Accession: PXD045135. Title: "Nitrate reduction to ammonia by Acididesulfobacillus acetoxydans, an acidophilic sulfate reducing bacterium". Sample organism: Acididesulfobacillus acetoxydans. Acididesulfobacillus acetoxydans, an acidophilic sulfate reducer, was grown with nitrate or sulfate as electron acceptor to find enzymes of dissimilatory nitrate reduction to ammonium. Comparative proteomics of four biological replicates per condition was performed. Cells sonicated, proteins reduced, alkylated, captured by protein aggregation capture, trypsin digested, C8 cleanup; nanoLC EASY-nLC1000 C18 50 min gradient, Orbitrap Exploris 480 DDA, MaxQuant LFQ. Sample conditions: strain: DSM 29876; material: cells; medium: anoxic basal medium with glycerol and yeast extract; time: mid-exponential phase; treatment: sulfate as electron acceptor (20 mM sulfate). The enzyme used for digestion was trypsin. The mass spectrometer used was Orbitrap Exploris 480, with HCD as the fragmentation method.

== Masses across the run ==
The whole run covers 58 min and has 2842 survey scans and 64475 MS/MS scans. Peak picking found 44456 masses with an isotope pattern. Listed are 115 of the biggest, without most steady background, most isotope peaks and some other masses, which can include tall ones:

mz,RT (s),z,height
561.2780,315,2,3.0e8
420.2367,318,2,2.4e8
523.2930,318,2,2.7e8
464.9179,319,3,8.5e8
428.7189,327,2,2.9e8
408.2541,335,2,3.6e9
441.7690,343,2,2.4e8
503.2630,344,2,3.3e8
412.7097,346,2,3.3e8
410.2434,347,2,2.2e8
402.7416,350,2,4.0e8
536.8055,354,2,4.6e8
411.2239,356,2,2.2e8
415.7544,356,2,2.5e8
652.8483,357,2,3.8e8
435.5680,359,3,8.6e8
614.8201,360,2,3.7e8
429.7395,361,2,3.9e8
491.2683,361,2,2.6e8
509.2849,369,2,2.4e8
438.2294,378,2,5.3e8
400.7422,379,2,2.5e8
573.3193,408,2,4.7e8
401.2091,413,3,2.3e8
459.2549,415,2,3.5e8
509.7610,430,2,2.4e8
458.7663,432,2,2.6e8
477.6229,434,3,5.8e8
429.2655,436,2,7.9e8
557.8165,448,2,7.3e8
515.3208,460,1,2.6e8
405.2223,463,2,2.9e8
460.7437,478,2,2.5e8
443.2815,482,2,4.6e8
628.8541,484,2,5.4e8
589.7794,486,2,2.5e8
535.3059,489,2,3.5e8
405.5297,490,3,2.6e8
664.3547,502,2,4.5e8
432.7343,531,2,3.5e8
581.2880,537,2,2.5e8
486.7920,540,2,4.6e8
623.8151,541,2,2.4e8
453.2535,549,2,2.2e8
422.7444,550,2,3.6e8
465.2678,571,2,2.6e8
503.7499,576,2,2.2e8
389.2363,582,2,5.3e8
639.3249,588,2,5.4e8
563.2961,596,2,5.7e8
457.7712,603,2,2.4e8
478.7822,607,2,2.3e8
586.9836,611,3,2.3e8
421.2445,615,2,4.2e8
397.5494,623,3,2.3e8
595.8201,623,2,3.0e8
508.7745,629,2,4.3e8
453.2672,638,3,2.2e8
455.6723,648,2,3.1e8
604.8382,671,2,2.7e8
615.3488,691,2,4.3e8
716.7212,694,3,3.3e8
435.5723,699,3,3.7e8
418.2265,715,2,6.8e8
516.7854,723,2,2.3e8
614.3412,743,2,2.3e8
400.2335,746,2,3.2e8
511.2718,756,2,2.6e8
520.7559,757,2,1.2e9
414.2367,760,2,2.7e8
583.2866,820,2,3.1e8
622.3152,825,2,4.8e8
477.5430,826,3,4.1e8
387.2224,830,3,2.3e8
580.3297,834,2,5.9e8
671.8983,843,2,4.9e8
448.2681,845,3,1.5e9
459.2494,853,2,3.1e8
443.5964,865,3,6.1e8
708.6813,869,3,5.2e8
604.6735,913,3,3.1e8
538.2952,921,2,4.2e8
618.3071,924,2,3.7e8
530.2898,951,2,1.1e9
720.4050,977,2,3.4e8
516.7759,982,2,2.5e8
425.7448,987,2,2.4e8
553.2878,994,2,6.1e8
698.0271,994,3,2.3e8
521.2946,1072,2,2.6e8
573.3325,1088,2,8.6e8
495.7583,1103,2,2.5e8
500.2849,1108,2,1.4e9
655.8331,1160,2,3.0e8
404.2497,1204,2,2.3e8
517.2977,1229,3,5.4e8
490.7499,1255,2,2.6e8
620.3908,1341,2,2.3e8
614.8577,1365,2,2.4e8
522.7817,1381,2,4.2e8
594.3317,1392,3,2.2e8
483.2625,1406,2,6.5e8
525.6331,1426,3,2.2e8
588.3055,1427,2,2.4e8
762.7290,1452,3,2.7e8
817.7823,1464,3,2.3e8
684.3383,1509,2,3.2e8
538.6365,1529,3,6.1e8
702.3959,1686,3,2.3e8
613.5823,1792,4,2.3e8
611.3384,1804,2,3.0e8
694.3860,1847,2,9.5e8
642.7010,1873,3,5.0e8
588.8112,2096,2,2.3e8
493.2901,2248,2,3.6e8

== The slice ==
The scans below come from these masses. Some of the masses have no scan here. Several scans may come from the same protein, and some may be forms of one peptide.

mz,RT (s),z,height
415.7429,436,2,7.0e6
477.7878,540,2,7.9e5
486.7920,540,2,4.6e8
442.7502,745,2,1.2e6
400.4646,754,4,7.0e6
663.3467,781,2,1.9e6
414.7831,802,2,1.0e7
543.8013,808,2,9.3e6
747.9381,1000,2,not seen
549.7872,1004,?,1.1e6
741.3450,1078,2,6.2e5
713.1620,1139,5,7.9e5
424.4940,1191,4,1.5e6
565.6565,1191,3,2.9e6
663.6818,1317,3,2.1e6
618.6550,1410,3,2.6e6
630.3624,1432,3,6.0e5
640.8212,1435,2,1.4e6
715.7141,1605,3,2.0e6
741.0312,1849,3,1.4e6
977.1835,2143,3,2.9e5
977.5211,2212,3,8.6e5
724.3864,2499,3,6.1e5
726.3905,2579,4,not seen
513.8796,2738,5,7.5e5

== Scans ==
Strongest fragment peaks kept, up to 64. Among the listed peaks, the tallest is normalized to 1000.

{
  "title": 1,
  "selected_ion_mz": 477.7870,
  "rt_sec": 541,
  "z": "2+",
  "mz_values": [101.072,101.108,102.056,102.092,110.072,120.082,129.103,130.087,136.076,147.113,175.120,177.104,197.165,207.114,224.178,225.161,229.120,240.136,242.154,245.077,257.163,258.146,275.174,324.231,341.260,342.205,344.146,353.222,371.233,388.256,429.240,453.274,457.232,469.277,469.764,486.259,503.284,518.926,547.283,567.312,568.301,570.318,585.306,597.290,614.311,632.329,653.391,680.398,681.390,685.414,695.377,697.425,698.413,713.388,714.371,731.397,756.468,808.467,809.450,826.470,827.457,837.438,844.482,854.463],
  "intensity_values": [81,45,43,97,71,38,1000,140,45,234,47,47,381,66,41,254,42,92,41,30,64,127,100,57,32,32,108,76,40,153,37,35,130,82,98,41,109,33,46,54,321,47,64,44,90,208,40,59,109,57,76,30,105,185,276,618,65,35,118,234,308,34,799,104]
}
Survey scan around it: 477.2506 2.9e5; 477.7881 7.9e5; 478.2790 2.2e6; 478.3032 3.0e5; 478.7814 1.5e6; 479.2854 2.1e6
Sequence: not identified

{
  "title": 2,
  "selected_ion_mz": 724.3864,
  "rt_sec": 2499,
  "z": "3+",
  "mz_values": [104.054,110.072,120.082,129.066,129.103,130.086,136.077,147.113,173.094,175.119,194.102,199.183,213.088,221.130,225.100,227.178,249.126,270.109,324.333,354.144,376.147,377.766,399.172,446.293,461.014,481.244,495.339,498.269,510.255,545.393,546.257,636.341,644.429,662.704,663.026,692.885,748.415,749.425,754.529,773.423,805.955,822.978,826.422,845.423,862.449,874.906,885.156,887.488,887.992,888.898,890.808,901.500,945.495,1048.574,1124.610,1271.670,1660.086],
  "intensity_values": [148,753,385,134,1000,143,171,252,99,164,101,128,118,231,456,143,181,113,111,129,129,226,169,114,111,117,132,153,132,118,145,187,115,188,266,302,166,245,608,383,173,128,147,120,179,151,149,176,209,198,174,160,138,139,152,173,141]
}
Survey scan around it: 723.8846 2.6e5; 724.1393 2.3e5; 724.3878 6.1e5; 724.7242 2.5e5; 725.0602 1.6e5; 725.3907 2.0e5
Sequence: AGGPDYLLLFTQAKSVSEKF (90%)
Source protein: L-glutamate gamma-semialdehyde dehydrogenase (DEACI_1914, A0A8S0X513)
Identified fragments: {"510.255": "y4", "1124.610": "y10", "1271.670": "y11", "636.341": "y11(2+)", "692.885": "y12(2+)", "749.425": "y13(2+)", "805.955": "y14(2+)", "887.488": "y15(2+)", "129.066": "b2", "120.082": "immonium F", "136.077": "immonium Y", "887.992": "y15(2+) M+1"}

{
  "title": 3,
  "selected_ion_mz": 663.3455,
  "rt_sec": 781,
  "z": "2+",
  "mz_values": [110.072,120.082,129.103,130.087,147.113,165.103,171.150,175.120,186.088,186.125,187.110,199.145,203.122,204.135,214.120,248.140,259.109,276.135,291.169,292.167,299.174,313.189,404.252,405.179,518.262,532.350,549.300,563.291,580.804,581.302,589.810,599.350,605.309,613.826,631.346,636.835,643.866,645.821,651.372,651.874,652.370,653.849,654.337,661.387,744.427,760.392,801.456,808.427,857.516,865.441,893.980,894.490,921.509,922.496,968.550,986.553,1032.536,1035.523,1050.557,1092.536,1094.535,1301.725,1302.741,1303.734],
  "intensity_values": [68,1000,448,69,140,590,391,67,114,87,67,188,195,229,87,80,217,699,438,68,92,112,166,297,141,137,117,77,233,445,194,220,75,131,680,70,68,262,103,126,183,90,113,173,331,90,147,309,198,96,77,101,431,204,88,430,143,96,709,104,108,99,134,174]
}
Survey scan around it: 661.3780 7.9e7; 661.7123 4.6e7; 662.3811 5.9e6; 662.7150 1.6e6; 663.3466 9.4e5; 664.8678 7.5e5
Sequence: FQELM[Oxidation]EKISGK (99%)
Source protein: Control of competence regulator ComK, YlbF/YmcA (DEACI_0469, A0A8S0X373)
Identified fragments: {"147.113": "y1", "204.135": "y2", "291.169": "y3", "404.252": "y4", "532.350": "y5", "661.387": "y6", "808.427": "y7", "921.509": "y8", "1050.557": "y9", "589.810": "y10(2+)", "276.135": "b2", "405.179": "b3", "518.262": "b4", "1035.523": "b8", "129.103": "y1-18", "130.087": "y1-17", "186.125": "y2-18", "187.110": "y2-17", "744.427": "y7-64", "857.516": "y8-64", "986.553": "y9-64", "1032.536": "y9-18", "580.804": "y10-18(2+)", "581.302": "y10-17(2+)", "259.109": "b2-17", "248.140": "a2", "631.346": "parent-64(2+)", "654.337": "parent-18(2+)", "120.082": "immonium F"}

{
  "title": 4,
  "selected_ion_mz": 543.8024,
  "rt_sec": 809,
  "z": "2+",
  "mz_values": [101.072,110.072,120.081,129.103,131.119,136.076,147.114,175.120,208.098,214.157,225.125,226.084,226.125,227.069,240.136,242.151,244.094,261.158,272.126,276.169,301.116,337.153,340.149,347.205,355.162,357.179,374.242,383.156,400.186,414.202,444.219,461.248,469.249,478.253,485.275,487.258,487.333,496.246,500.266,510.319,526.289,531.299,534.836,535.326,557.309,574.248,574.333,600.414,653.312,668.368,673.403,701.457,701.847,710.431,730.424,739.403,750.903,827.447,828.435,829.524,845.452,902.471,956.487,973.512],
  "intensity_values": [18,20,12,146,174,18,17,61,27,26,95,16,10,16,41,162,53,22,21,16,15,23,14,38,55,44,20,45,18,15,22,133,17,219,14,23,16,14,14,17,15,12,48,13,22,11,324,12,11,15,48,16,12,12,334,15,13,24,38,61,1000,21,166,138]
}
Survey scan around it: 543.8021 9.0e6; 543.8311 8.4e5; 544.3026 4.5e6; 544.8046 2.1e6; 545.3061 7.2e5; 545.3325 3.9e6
Sequence: IQDGVLNATR (99%)
Source protein: Prephenate dehydratase (pheA, A0A8S0Y2P9)
Identified fragments: {"175.120": "y1", "276.169": "y2", "347.205": "y3", "461.248": "y4", "574.333": "y5", "673.403": "y6", "730.424": "y7", "845.452": "y8", "973.512": "y9", "487.258": "y9(2+)", "242.151": "b2", "357.179": "b3", "414.202": "b4", "444.219": "y4-17", "557.309": "y5-17", "827.447": "y8-18", "956.487": "y9-17", "478.253": "y9-18(2+)", "225.125": "b2-17", "340.149": "b3-17", "496.246": "b5-17", "214.157": "a2", "244.094": "internal QD", "272.126": "internal DGV", "301.116": "internal QDG", "400.186": "internal QDGV", "101.072": "immonium Q"}

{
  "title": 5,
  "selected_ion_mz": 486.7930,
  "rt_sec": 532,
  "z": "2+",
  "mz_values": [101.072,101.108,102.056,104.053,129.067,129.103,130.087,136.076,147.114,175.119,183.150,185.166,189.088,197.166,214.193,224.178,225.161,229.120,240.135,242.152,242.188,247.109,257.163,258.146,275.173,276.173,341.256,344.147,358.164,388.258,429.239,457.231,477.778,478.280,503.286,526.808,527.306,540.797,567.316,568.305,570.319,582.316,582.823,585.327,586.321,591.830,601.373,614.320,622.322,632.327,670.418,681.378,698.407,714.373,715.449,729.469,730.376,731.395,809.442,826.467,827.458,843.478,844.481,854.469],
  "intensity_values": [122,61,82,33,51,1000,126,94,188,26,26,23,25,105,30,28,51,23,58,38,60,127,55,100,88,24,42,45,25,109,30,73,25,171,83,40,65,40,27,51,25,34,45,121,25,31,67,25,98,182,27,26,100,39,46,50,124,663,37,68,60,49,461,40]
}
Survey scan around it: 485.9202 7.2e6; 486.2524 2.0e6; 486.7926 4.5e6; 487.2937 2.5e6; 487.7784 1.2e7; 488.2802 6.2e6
Sequence: KLVEDLQK (99%)
Source protein: Control of competence regulator ComK, YlbF/YmcA (DEACI_0469, A0A8S0X373)
Identified fragments: {"147.114": "y1", "275.173": "y2", "388.258": "y3", "503.286": "y4", "632.327": "y5", "731.395": "y6", "844.481": "y7", "242.188": "b2", "341.256": "b3", "585.327": "b5", "698.407": "b6", "826.467": "b7", "129.103": "y1-18", "130.087": "y1-17", "257.163": "y2-18", "258.146": "y2-17", "614.320": "y5-18", "714.373": "y6-17", "827.458": "y7-17", "224.178": "b2-18", "225.161": "b2-17", "567.316": "b5-18", "568.305": "b5-17", "681.378": "b6-17", "809.442": "b7-17", "101.108": "a1", "214.193": "a2", "670.418": "a6", "478.280": "parent-17(2+)", "229.120": "internal VE", "242.152": "internal LQ", "344.147": "internal VED", "358.164": "internal EDL", "457.231": "internal LVED", "101.072": "immonium Q", "102.056": "immonium E"}

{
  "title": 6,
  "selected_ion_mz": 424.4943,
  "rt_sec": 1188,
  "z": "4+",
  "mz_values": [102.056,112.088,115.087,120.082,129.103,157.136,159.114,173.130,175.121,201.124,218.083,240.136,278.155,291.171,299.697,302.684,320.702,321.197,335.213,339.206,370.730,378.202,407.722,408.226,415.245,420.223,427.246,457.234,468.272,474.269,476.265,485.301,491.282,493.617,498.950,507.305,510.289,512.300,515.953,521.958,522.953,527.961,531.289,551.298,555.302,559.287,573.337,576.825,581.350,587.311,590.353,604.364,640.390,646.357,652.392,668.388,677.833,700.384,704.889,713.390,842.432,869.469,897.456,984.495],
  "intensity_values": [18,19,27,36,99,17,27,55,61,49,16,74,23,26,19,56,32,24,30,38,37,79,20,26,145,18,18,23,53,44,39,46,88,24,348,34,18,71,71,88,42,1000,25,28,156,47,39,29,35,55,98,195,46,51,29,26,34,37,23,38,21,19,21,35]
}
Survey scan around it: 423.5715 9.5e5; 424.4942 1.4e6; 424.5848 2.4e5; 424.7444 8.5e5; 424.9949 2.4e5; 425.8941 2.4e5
Sequence: ISSVREPWAAIGPRR (99%)
Source protein: Prephenate dehydratase (pheA, A0A8S0Y2P9)
Identified fragments: {"175.121": "y1", "485.301": "y4", "299.697": "y5(2+)", "335.213": "y6(2+)", "370.730": "y7(2+)", "512.300": "y9(2+)", "576.825": "y10(2+)", "498.950": "y13(3+)", "527.961": "y14(3+)", "201.124": "b2", "468.272": "y4-17", "581.350": "y5-17", "652.392": "y6-17", "646.357": "y11-17(2+)", "173.130": "a2", "339.206": "internal AIGP", "102.056": "immonium E", "112.088": "immonium R-17"}

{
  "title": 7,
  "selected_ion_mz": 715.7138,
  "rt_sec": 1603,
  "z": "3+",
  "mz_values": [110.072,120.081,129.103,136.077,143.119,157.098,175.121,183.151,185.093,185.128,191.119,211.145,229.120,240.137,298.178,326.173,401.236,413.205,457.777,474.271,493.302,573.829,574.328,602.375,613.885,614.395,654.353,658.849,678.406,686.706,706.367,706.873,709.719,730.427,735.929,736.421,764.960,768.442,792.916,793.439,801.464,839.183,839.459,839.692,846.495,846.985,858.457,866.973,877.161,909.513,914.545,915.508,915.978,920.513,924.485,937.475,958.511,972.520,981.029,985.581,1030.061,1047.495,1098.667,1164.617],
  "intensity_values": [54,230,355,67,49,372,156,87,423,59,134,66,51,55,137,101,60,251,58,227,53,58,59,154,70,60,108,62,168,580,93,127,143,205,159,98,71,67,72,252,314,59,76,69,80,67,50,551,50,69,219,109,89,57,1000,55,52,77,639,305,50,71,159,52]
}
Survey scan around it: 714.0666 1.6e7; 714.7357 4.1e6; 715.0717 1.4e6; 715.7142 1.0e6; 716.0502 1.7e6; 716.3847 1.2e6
Sequence: SPLDFDDEKLALAQKGLER (99%)
Source protein: Cysteine--tRNA ligase (cysS, A0A8S0WEF5)
Identified fragments: {"175.121": "y1", "474.271": "y4", "602.375": "y5", "730.427": "y6", "801.464": "y7", "401.236": "y7(2+)", "914.545": "y8", "457.777": "y8(2+)", "985.581": "y9", "493.302": "y9(2+)", "1098.667": "y10", "613.885": "y11(2+)", "678.406": "y12(2+)", "735.929": "y13(2+)", "793.439": "y14(2+)", "866.973": "y15(2+)", "924.485": "y16(2+)", "981.029": "y17(2+)", "654.353": "y17(3+)", "686.706": "y18(3+)", "185.093": "b2", "298.178": "b3", "413.205": "b4", "858.457": "y15-17(2+)", "915.978": "y16-17(2+)", "972.520": "y17-17(2+)", "157.098": "a2", "709.719": "parent-18(3+)", "183.151": "internal PL-28", "185.128": "internal LA", "211.145": "internal PL", "229.120": "internal LD", "326.173": "internal PLD", "120.081": "immonium F"}

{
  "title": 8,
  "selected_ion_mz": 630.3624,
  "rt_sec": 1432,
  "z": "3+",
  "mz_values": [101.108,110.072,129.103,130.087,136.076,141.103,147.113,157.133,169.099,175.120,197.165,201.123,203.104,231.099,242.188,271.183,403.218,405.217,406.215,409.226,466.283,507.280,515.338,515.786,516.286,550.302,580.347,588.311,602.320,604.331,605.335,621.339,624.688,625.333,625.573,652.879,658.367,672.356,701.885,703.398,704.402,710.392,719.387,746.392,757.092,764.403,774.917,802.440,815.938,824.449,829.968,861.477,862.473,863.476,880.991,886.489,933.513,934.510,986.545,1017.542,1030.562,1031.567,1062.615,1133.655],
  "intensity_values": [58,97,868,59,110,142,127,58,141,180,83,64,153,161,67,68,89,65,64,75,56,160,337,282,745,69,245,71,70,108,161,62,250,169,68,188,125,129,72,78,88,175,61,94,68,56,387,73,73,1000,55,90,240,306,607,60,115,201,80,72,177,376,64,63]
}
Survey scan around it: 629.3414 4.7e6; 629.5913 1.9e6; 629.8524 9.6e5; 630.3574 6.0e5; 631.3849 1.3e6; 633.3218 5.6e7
Sequence: KLVEDLQKLRQEAYR (99%)
Source protein: Control of competence regulator ComK, YlbF/YmcA (DEACI_0469, A0A8S0X373)
Identified fragments: {"175.120": "y1", "409.226": "y3", "652.879": "y10(2+)", "710.392": "y11(2+)", "774.917": "y12(2+)", "824.449": "y13(2+)", "880.991": "y14(2+)", "242.188": "b2", "701.885": "y11-17(2+)", "815.938": "y13-17(2+)", "101.108": "a1", "624.688": "parent-17(3+)", "136.076": "immonium Y"}

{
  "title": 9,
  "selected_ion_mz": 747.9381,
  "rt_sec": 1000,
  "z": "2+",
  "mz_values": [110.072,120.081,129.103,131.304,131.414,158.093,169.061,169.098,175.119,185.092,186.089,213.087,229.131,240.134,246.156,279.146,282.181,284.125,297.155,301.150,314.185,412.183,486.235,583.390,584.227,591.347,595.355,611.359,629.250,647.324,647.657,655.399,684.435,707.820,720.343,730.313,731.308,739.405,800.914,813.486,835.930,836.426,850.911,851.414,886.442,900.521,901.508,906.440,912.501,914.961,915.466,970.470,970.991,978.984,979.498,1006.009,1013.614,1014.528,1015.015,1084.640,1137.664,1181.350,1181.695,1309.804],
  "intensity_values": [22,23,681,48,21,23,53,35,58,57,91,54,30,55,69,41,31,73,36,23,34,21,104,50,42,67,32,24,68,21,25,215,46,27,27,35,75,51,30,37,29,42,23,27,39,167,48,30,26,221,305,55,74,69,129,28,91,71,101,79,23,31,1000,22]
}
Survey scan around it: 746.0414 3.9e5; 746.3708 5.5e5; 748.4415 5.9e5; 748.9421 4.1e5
Sequence: GQKPALSETPVVIR (99%)
Source protein: 4TM region of DNA translocase FtsK/SpoIIIE (DEACI_0382, A0A8S0XZI9)
Identified fragments: {"175.119": "y1", "583.390": "y5", "684.435": "y6", "813.486": "y7", "900.521": "y8", "1013.614": "y9", "1084.640": "y10", "1181.695": "y11", "591.347": "y11(2+)", "1309.804": "y12", "655.399": "y12(2+)", "186.089": "b2", "314.185": "b3", "595.355": "b6", "169.061": "b2-17", "297.155": "b3-17", "158.093": "a2", "282.181": "internal PAL"}

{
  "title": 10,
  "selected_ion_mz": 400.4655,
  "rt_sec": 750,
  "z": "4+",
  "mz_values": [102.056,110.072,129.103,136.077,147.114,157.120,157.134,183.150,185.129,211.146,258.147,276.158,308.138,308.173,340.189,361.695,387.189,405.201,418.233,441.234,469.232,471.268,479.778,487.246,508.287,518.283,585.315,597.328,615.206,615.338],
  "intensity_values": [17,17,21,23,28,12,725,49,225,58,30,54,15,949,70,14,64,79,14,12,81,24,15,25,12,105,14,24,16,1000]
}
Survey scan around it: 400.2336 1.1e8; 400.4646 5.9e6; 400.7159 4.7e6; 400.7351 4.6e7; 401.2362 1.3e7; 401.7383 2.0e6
Sequence: KTEYELLHNPQAR (85%); alternatively anything else (15%)
Source protein: Control of competence regulator ComK, YlbF/YmcA (DEACI_0469, A0A8S0X373)
Identified fragments: {"471.268": "y4", "585.315": "y5", "361.695": "y6(2+)", "418.233": "y7(2+)", "102.056": "immonium E", "110.072": "immonium H", "136.077": "immonium Y"}

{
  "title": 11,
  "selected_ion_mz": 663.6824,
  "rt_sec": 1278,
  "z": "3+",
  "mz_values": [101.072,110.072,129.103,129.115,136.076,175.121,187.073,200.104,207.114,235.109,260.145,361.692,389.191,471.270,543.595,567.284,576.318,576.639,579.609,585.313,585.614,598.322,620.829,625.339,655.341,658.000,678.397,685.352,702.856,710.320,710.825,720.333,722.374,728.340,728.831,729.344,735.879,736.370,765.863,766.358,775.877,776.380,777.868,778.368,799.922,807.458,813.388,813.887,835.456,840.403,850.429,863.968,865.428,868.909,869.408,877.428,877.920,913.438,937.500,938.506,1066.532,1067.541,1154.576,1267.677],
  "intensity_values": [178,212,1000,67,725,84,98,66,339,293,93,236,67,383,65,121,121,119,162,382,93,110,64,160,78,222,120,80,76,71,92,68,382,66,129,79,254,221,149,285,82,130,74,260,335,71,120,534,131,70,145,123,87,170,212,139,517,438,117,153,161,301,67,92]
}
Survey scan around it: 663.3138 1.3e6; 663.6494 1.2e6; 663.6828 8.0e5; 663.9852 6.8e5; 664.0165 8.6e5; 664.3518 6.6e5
Compared with scan 10, the neutral mass is about 390.19 Da heavier. Shared peaks include that scan's y4, y5 and y6(2+).
Sequence: DFKKTEYELLHNPQAR (99%)
Source protein: Control of competence regulator ComK, YlbF/YmcA (DEACI_0469, A0A8S0X373)
Identified fragments: {"175.121": "y1", "471.270": "y4", "585.313": "y5", "722.374": "y6", "361.692": "y6(2+)", "835.456": "y7", "620.829": "y10(2+)", "685.352": "y11(2+)", "735.879": "y12(2+)", "799.922": "y13(2+)", "863.968": "y14(2+)", "576.318": "y14(3+)", "937.500": "y15(2+)", "1154.576": "b9", "1267.677": "b10", "702.856": "b11(2+)", "625.339": "b10-18(2+)", "235.109": "a2", "658.000": "parent-17(3+)", "101.072": "immonium Q", "110.072": "immonium H", "129.115": "immonium R", "136.076": "immonium Y"}

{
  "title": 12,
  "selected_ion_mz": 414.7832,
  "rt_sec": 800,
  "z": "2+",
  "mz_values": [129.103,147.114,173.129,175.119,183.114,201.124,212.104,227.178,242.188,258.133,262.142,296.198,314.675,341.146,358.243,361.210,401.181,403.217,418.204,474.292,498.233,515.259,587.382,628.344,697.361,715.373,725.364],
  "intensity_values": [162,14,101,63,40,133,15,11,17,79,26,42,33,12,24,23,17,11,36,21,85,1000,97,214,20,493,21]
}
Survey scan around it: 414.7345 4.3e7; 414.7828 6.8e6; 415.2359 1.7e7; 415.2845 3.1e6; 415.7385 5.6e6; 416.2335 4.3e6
Sequence: LKLIVDK (90%)
Identified fragments: {"147.114": "y1", "262.142": "y2", "361.210": "y3", "474.292": "y4", "587.382": "y5", "358.243": "y6(2+)", "242.188": "b2", "129.103": "y1-18"}

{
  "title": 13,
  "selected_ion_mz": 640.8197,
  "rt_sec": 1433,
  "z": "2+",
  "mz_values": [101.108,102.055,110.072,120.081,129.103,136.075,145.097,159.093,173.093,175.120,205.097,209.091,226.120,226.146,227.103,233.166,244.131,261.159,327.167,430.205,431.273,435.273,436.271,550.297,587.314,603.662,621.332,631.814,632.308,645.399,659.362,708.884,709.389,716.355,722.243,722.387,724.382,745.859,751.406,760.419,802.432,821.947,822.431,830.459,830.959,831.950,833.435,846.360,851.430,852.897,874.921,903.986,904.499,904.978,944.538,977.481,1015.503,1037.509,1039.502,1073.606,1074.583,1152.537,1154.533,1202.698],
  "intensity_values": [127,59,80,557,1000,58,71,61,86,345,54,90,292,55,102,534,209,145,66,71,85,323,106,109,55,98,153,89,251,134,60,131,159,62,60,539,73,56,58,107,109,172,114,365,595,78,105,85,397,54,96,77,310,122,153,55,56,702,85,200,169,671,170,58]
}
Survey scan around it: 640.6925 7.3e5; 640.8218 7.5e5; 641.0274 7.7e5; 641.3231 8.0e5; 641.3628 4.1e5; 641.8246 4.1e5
Sequence: KDWETADFIR (99%)
Source protein: Cysteine--tRNA ligase (cysS, A0A8S0WEF5)
Identified fragments: {"175.120": "y1", "435.273": "y3", "550.297": "y4", "621.332": "y5", "722.387": "y6", "851.430": "y7", "1037.509": "y8", "1152.537": "y9", "244.131": "b2", "430.205": "b3", "846.360": "b7", "226.120": "b2-18", "227.103": "b2-17", "101.108": "a1", "631.814": "parent-18(2+)", "632.308": "parent-17(2+)", "145.097": "internal TA-28", "173.093": "internal TA", "233.166": "internal FI-28", "261.159": "internal FI", "102.055": "immonium E", "120.081": "immonium F", "159.093": "immonium W"}

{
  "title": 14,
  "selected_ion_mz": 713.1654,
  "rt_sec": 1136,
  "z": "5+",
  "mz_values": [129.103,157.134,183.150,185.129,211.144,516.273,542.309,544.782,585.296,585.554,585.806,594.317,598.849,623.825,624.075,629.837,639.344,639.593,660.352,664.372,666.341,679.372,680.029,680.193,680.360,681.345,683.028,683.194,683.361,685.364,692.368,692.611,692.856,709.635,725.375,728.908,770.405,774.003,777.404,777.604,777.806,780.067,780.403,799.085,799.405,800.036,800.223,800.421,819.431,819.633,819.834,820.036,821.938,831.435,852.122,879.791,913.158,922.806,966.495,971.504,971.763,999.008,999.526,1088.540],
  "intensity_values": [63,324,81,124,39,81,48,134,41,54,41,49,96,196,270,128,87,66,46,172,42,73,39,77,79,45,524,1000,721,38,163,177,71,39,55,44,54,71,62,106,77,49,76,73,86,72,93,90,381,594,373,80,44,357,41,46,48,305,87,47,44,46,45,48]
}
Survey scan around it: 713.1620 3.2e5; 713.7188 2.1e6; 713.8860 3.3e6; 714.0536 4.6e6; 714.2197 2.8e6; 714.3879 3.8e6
Sequence: LAGEALEAGNGSPGPQSGVVTRAEAQTRPEEGAQAR (60%); alternatively anything else (40%)
Source protein: Cysteine--tRNA ligase (cysS, A0A8S0WEF5), if the peptide is right
Identified fragments: {"780.067": "y22(3+)", "799.085": "y23(3+)", "831.435": "y24(3+)", "185.129": "b2", "666.341": "b7-18", "157.134": "a2", "780.403": "y22(3+) M+1"}

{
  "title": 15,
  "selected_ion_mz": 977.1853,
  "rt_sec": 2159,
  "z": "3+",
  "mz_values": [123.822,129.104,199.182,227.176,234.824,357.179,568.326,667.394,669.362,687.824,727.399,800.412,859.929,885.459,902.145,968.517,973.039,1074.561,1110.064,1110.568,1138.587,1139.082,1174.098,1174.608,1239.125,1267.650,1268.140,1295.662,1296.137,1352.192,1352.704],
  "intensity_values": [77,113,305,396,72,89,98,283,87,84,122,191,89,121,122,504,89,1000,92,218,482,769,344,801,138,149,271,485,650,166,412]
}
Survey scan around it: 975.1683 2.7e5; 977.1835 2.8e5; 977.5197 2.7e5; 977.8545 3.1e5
Sequence: LLLGGEAGAPDGYYVRPTIFGDVPPQAR (90%)
Source protein: L-glutamate gamma-semialdehyde dehydrogenase (DEACI_1914, A0A8S0X513)
Identified fragments: {"568.326": "y5", "667.394": "y6", "727.399": "y13(2+)", "968.517": "y17(2+)", "1110.064": "y20(2+)", "1138.587": "y21(2+)", "1174.098": "y22(2+)", "1295.662": "y25(2+)", "1352.192": "y26(2+)", "227.176": "b2", "1074.561": "b21(2+)", "199.182": "a2", "357.179": "internal LGGE", "1110.568": "y20(2+) M+1", "1139.082": "y21(2+) M+1", "1174.608": "y22(2+) M+1", "1352.704": "y26(2+) M+1"}

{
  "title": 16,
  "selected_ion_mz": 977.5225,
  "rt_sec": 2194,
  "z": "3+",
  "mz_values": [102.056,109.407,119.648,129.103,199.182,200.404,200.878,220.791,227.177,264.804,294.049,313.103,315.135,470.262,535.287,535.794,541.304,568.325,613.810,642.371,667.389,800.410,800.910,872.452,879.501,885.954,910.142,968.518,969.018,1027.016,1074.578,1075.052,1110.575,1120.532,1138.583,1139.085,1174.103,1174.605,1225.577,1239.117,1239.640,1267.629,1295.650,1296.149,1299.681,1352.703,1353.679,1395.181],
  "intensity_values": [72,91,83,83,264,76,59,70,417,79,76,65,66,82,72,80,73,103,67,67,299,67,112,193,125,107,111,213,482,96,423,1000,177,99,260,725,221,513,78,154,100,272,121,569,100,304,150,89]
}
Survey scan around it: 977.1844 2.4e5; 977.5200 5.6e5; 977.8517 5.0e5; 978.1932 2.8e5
Sequence: no reliable match

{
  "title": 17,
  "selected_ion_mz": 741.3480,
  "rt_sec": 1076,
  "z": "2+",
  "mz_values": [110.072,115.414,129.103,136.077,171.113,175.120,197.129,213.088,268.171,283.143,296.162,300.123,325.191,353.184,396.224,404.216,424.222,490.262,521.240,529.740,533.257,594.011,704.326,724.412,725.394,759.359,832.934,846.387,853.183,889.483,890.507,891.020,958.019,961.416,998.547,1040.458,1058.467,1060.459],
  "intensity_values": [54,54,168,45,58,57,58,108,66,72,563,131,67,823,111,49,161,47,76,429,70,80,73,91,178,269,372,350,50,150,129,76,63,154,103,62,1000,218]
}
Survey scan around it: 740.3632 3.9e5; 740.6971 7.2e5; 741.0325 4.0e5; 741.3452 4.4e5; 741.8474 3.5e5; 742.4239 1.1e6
Sequence: [Gln->pyro-Glu]-QLAGAPDSPEEQEK (99%)
Source protein: Control of competence regulator ComK, YlbF/YmcA (DEACI_0469, A0A8S0X373)
Identified fragments: {"404.216": "y3", "533.257": "y4", "759.359": "y6", "846.387": "y7", "961.416": "y8", "1058.467": "y9", "529.740": "y9(2+)", "296.162": "b3", "353.184": "b4", "424.222": "b5", "129.103": "y1-18", "1040.458": "y9-18", "1060.459": "b11-18", "197.129": "a2", "325.191": "a4", "396.224": "a5", "213.088": "internal PD", "300.123": "internal PDS"}

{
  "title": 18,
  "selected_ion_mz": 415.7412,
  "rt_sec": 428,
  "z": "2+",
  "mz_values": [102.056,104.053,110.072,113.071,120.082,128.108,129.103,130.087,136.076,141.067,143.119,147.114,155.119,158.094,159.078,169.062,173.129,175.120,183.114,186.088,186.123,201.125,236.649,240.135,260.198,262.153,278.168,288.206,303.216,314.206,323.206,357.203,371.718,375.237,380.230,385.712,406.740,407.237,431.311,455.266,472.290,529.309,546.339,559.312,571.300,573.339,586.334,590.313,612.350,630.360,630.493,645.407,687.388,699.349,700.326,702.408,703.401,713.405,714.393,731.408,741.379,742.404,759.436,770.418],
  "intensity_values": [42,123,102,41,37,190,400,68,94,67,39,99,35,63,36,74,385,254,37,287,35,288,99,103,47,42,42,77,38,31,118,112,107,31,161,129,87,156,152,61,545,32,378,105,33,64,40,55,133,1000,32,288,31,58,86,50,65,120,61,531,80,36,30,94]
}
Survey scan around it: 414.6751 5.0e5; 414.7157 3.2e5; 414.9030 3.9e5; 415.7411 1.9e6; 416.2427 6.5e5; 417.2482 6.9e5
Sequence: VTGTPISR (99%)
Source protein: 4TM region of DNA translocase FtsK/SpoIIIE (DEACI_0382, A0A8S0XZI9)
Identified fragments: {"175.120": "y1", "262.153": "y2", "375.237": "y3", "472.290": "y4", "236.649": "y4(2+)", "573.339": "y5", "630.360": "y6", "731.408": "y7", "201.125": "b2", "158.094": "y1-17", "455.266": "y4-17", "278.168": "y5-18(2+)", "612.350": "y6-18", "713.405": "y7-18", "357.203": "y7-18(2+)", "183.114": "b2-18", "240.135": "b3-18", "173.129": "a2", "406.740": "parent-18(2+)", "141.067": "internal TG-18", "159.078": "internal TG"}

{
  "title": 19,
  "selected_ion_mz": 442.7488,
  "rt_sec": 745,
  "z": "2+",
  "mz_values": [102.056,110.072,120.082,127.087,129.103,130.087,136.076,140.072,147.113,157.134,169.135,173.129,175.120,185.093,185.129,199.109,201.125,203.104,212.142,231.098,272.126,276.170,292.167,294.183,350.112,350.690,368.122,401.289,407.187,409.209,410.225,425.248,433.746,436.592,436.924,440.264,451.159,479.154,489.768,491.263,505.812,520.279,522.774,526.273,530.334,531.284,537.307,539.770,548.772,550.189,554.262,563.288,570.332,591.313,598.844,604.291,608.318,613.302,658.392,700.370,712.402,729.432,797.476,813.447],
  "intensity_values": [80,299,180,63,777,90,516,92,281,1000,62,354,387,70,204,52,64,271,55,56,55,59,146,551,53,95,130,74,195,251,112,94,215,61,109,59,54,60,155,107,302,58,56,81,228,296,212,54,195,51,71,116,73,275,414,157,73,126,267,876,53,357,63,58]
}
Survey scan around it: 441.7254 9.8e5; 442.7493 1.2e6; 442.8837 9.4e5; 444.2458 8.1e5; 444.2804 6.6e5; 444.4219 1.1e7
Sequence: AIYKDFK (99%)
Source protein: Control of competence regulator ComK, YlbF/YmcA (DEACI_0469, A0A8S0X373)
Identified fragments: {"147.113": "y1", "294.183": "y2", "409.209": "y3", "537.307": "y4", "700.370": "y5", "350.690": "y5(2+)", "813.447": "y6", "185.129": "b2", "591.313": "b5", "129.103": "y1-18", "130.087": "y1-17", "276.170": "y2-18", "520.279": "y4-17", "157.134": "a2", "433.746": "parent-18(2+)", "292.167": "internal YK", "554.262": "internal YKDF", "120.082": "immonium F", "136.076": "immonium Y"}

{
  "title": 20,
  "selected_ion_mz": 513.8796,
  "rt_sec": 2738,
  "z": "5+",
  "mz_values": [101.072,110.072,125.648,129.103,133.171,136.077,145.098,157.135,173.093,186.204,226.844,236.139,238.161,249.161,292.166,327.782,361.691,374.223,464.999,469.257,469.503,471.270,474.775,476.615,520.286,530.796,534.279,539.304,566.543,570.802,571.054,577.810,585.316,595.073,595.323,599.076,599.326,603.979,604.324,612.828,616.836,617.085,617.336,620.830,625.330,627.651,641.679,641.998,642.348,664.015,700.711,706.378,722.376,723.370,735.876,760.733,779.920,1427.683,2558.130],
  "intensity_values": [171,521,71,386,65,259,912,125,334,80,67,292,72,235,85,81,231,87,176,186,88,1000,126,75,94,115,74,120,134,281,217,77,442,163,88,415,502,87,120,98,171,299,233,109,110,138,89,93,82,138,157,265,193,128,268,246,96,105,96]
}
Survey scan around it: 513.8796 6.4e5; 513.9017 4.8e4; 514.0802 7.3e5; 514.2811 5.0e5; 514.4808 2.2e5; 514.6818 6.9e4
Against scan 11, this peptide measures about 576.34 Da heavier. The peaks in common include scan 11's y4, y5, y6, y6(2+), y10(2+) and y12(2+).
Sequence: TAIYKDFKKTEYELLHNPQAR (99%)
Source protein: Control of competence regulator ComK, YlbF/YmcA (DEACI_0469, A0A8S0X373)
Identified fragments: {"471.270": "y4", "236.139": "y4(2+)", "585.316": "y5", "722.376": "y6", "361.691": "y6(2+)", "474.775": "y8(2+)", "539.304": "y9(2+)", "620.830": "y10(2+)", "735.876": "y12(2+)", "706.378": "y17(3+)", "760.733": "y18(3+)", "173.093": "b2", "145.098": "a2", "292.166": "internal YK", "101.072": "immonium Q", "110.072": "immonium H", "136.077": "immonium Y"}

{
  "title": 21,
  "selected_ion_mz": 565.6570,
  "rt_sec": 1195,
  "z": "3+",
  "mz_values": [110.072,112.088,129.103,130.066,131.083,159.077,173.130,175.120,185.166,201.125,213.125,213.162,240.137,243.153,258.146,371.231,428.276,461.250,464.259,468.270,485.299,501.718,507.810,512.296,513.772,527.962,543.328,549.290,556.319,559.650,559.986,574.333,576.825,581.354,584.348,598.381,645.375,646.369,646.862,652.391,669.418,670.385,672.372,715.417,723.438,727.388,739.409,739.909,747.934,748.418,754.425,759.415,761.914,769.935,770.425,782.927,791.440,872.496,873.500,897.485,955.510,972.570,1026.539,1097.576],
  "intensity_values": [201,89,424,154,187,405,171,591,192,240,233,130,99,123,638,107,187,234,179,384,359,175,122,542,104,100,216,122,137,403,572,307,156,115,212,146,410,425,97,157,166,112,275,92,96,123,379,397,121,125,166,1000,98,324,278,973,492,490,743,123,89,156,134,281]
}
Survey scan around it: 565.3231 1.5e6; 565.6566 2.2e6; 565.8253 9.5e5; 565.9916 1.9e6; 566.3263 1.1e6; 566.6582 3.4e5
The same neutral mass as scan 6, in a different charge state and at about the same time. Shared peaks include that scan's b2, y1, y4, y9(2+), y10(2+) and y14(3+).
Sequence: ISSVREPWAAIGPRR (99%)
Source protein: Prephenate dehydratase (pheA, A0A8S0Y2P9)
Identified fragments: {"175.120": "y1", "428.276": "y3", "485.299": "y4", "243.153": "y4(2+)", "598.381": "y5", "669.418": "y6", "512.296": "y9(2+)", "576.825": "y10(2+)", "747.934": "y13(2+)", "791.440": "y14(2+)", "527.962": "y14(3+)", "201.125": "b2", "543.328": "b5", "672.372": "b6", "955.510": "b8", "1026.539": "b9", "513.772": "b9(2+)", "1097.576": "b10", "549.290": "b10(2+)", "468.270": "y4-17", "581.354": "y5-17", "652.391": "y6-17", "723.438": "y7-17", "646.369": "y11-17(2+)", "739.409": "y13-17(2+)", "782.927": "y14-17(2+)", "173.130": "a2", "559.650": "parent-18(3+)", "559.986": "parent-17(3+)", "112.088": "immonium R-17", "739.909": "y13-17(2+) M+1"}

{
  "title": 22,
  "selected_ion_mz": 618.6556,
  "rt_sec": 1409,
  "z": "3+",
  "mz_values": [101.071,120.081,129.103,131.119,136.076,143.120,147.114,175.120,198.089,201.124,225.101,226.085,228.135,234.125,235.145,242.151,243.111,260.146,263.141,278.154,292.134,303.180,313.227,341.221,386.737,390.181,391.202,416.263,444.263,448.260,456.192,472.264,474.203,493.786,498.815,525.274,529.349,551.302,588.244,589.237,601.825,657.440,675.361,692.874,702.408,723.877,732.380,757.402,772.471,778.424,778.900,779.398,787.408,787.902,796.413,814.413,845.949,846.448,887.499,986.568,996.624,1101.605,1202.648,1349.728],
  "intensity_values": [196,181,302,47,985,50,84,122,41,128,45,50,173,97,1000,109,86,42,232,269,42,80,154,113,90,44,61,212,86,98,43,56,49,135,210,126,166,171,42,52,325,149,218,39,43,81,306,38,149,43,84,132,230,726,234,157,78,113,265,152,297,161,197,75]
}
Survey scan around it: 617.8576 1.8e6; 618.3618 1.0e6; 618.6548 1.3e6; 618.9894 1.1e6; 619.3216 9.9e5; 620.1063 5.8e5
Sequence: YVQNFTDVDDKIIQR (99%)
Source protein: Cysteine--tRNA ligase (cysS, A0A8S0WEF5)
Identified fragments: {"175.120": "y1", "303.180": "y2", "416.263": "y3", "529.349": "y4", "657.440": "y5", "772.471": "y6", "386.737": "y6(2+)", "887.499": "y7", "986.568": "y8", "493.786": "y8(2+)", "1101.605": "y9", "551.302": "y9(2+)", "1202.648": "y10", "601.825": "y10(2+)", "1349.728": "y11", "675.361": "y11(2+)", "732.380": "y12(2+)", "796.413": "y13(2+)", "845.949": "y14(2+)", "263.141": "b2", "391.202": "b3", "723.877": "y12-17(2+)", "787.408": "y13-18(2+)", "787.902": "y13-17(2+)", "235.145": "a2", "228.135": "internal VQ", "242.151": "internal IQ", "243.111": "internal QN", "390.181": "internal QNF", "101.071": "immonium Q", "120.081": "immonium F", "136.076": "immonium Y", "846.448": "y14(2+) M+1"}

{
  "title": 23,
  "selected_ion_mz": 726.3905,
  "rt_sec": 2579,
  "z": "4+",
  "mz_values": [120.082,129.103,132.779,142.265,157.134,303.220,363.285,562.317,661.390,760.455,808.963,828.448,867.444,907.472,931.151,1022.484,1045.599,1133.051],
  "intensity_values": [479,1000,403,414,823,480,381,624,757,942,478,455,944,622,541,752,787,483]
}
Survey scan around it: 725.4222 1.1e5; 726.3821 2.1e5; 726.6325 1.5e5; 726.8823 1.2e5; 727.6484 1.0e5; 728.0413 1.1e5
Sequence: unknown

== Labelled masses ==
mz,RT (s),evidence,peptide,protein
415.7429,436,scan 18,VTGTPISR,4TM region of DNA translocase FtsK/SpoIIIE (A0A8S0XZI9)
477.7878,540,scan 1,no label,-
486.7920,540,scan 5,KLVEDLQK,"Control of competence regulator ComK, YlbF/YmcA (A0A8S0X373)"
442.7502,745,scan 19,AIYKDFK,"Control of competence regulator ComK, YlbF/YmcA (A0A8S0X373)"
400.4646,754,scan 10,KTEYELLHNPQAR,"Control of competence regulator ComK, YlbF/YmcA (A0A8S0X373)"
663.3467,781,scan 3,FQELM[Oxidation]EKISGK,"Control of competence regulator ComK, YlbF/YmcA (A0A8S0X373)"
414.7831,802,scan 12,LKLIVDK,-
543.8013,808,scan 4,IQDGVLNATR,pheA
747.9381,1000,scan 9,GQKPALSETPVVIR,4TM region of DNA translocase FtsK/SpoIIIE (A0A8S0XZI9)
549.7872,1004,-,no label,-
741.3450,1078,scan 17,[Gln->pyro-Glu]-QLAGAPDSPEEQEK,"Control of competence regulator ComK, YlbF/YmcA (A0A8S0X373)"
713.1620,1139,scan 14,LAGEALEAGNGSPGPQSGVVTRAEAQTRPEEGAQAR (uncertain),"cysS, if the peptide is right"
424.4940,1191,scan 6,ISSVREPWAAIGPRR,pheA
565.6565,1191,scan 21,ISSVREPWAAIGPRR,pheA
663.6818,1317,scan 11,DFKKTEYELLHNPQAR,"Control of competence regulator ComK, YlbF/YmcA (A0A8S0X373)"
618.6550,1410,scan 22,YVQNFTDVDDKIIQR,cysS
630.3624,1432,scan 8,KLVEDLQKLRQEAYR,"Control of competence regulator ComK, YlbF/YmcA (A0A8S0X373)"
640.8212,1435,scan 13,KDWETADFIR,cysS
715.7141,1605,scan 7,SPLDFDDEKLALAQKGLER,cysS
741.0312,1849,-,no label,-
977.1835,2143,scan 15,LLLGGEAGAPDGYYVRPTIFGDVPPQAR,L-glutamate gamma-semialdehyde dehydrogenase (A0A8S0X513)
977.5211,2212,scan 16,no label,-
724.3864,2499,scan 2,AGGPDYLLLFTQAKSVSEKF,L-glutamate gamma-semialdehyde dehydrogenase (A0A8S0X513)
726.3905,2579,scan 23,no label,-
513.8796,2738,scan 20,TAIYKDFKKTEYELLHNPQAR,"Control of competence regulator ComK, YlbF/YmcA (A0A8S0X373)"

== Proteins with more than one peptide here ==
- Scans 2 and 15: 2 peptides of L-glutamate gamma-semialdehyde dehydrogenase (DEACI_1914, A0A8S0X513). These scans cover residues 383-410 and 495-514 of its 514 residues.
- Scans 3, 5, 8, 10, 11, 17, 19 and 20: 8 peptides of Control of competence regulator ComK, YlbF/YmcA (DEACI_0469, A0A8S0X373). These scans cover residues 21-56, 58-71 and 95-105 of its 116 residues.
- Scans 4, 6 and 21: 2 peptides of Prephenate dehydratase (pheA, A0A8S0Y2P9). These scans cover residues 143-157 and 171-180 of its 284 residues.
- Scans 7, 13 and 22: 3 peptides of Cysteine--tRNA ligase (cysS, A0A8S0WEF5). These scans cover residues 39-53, 276-294 and 470-479 of its 503 residues. Scan 14 may belong here too.
- Scans 9 and 18: 2 peptides of 4TM region of DNA translocase FtsK/SpoIIIE (DEACI_0382, A0A8S0XZI9). These scans cover residues 234-247 and 301-308 of its 802 residues.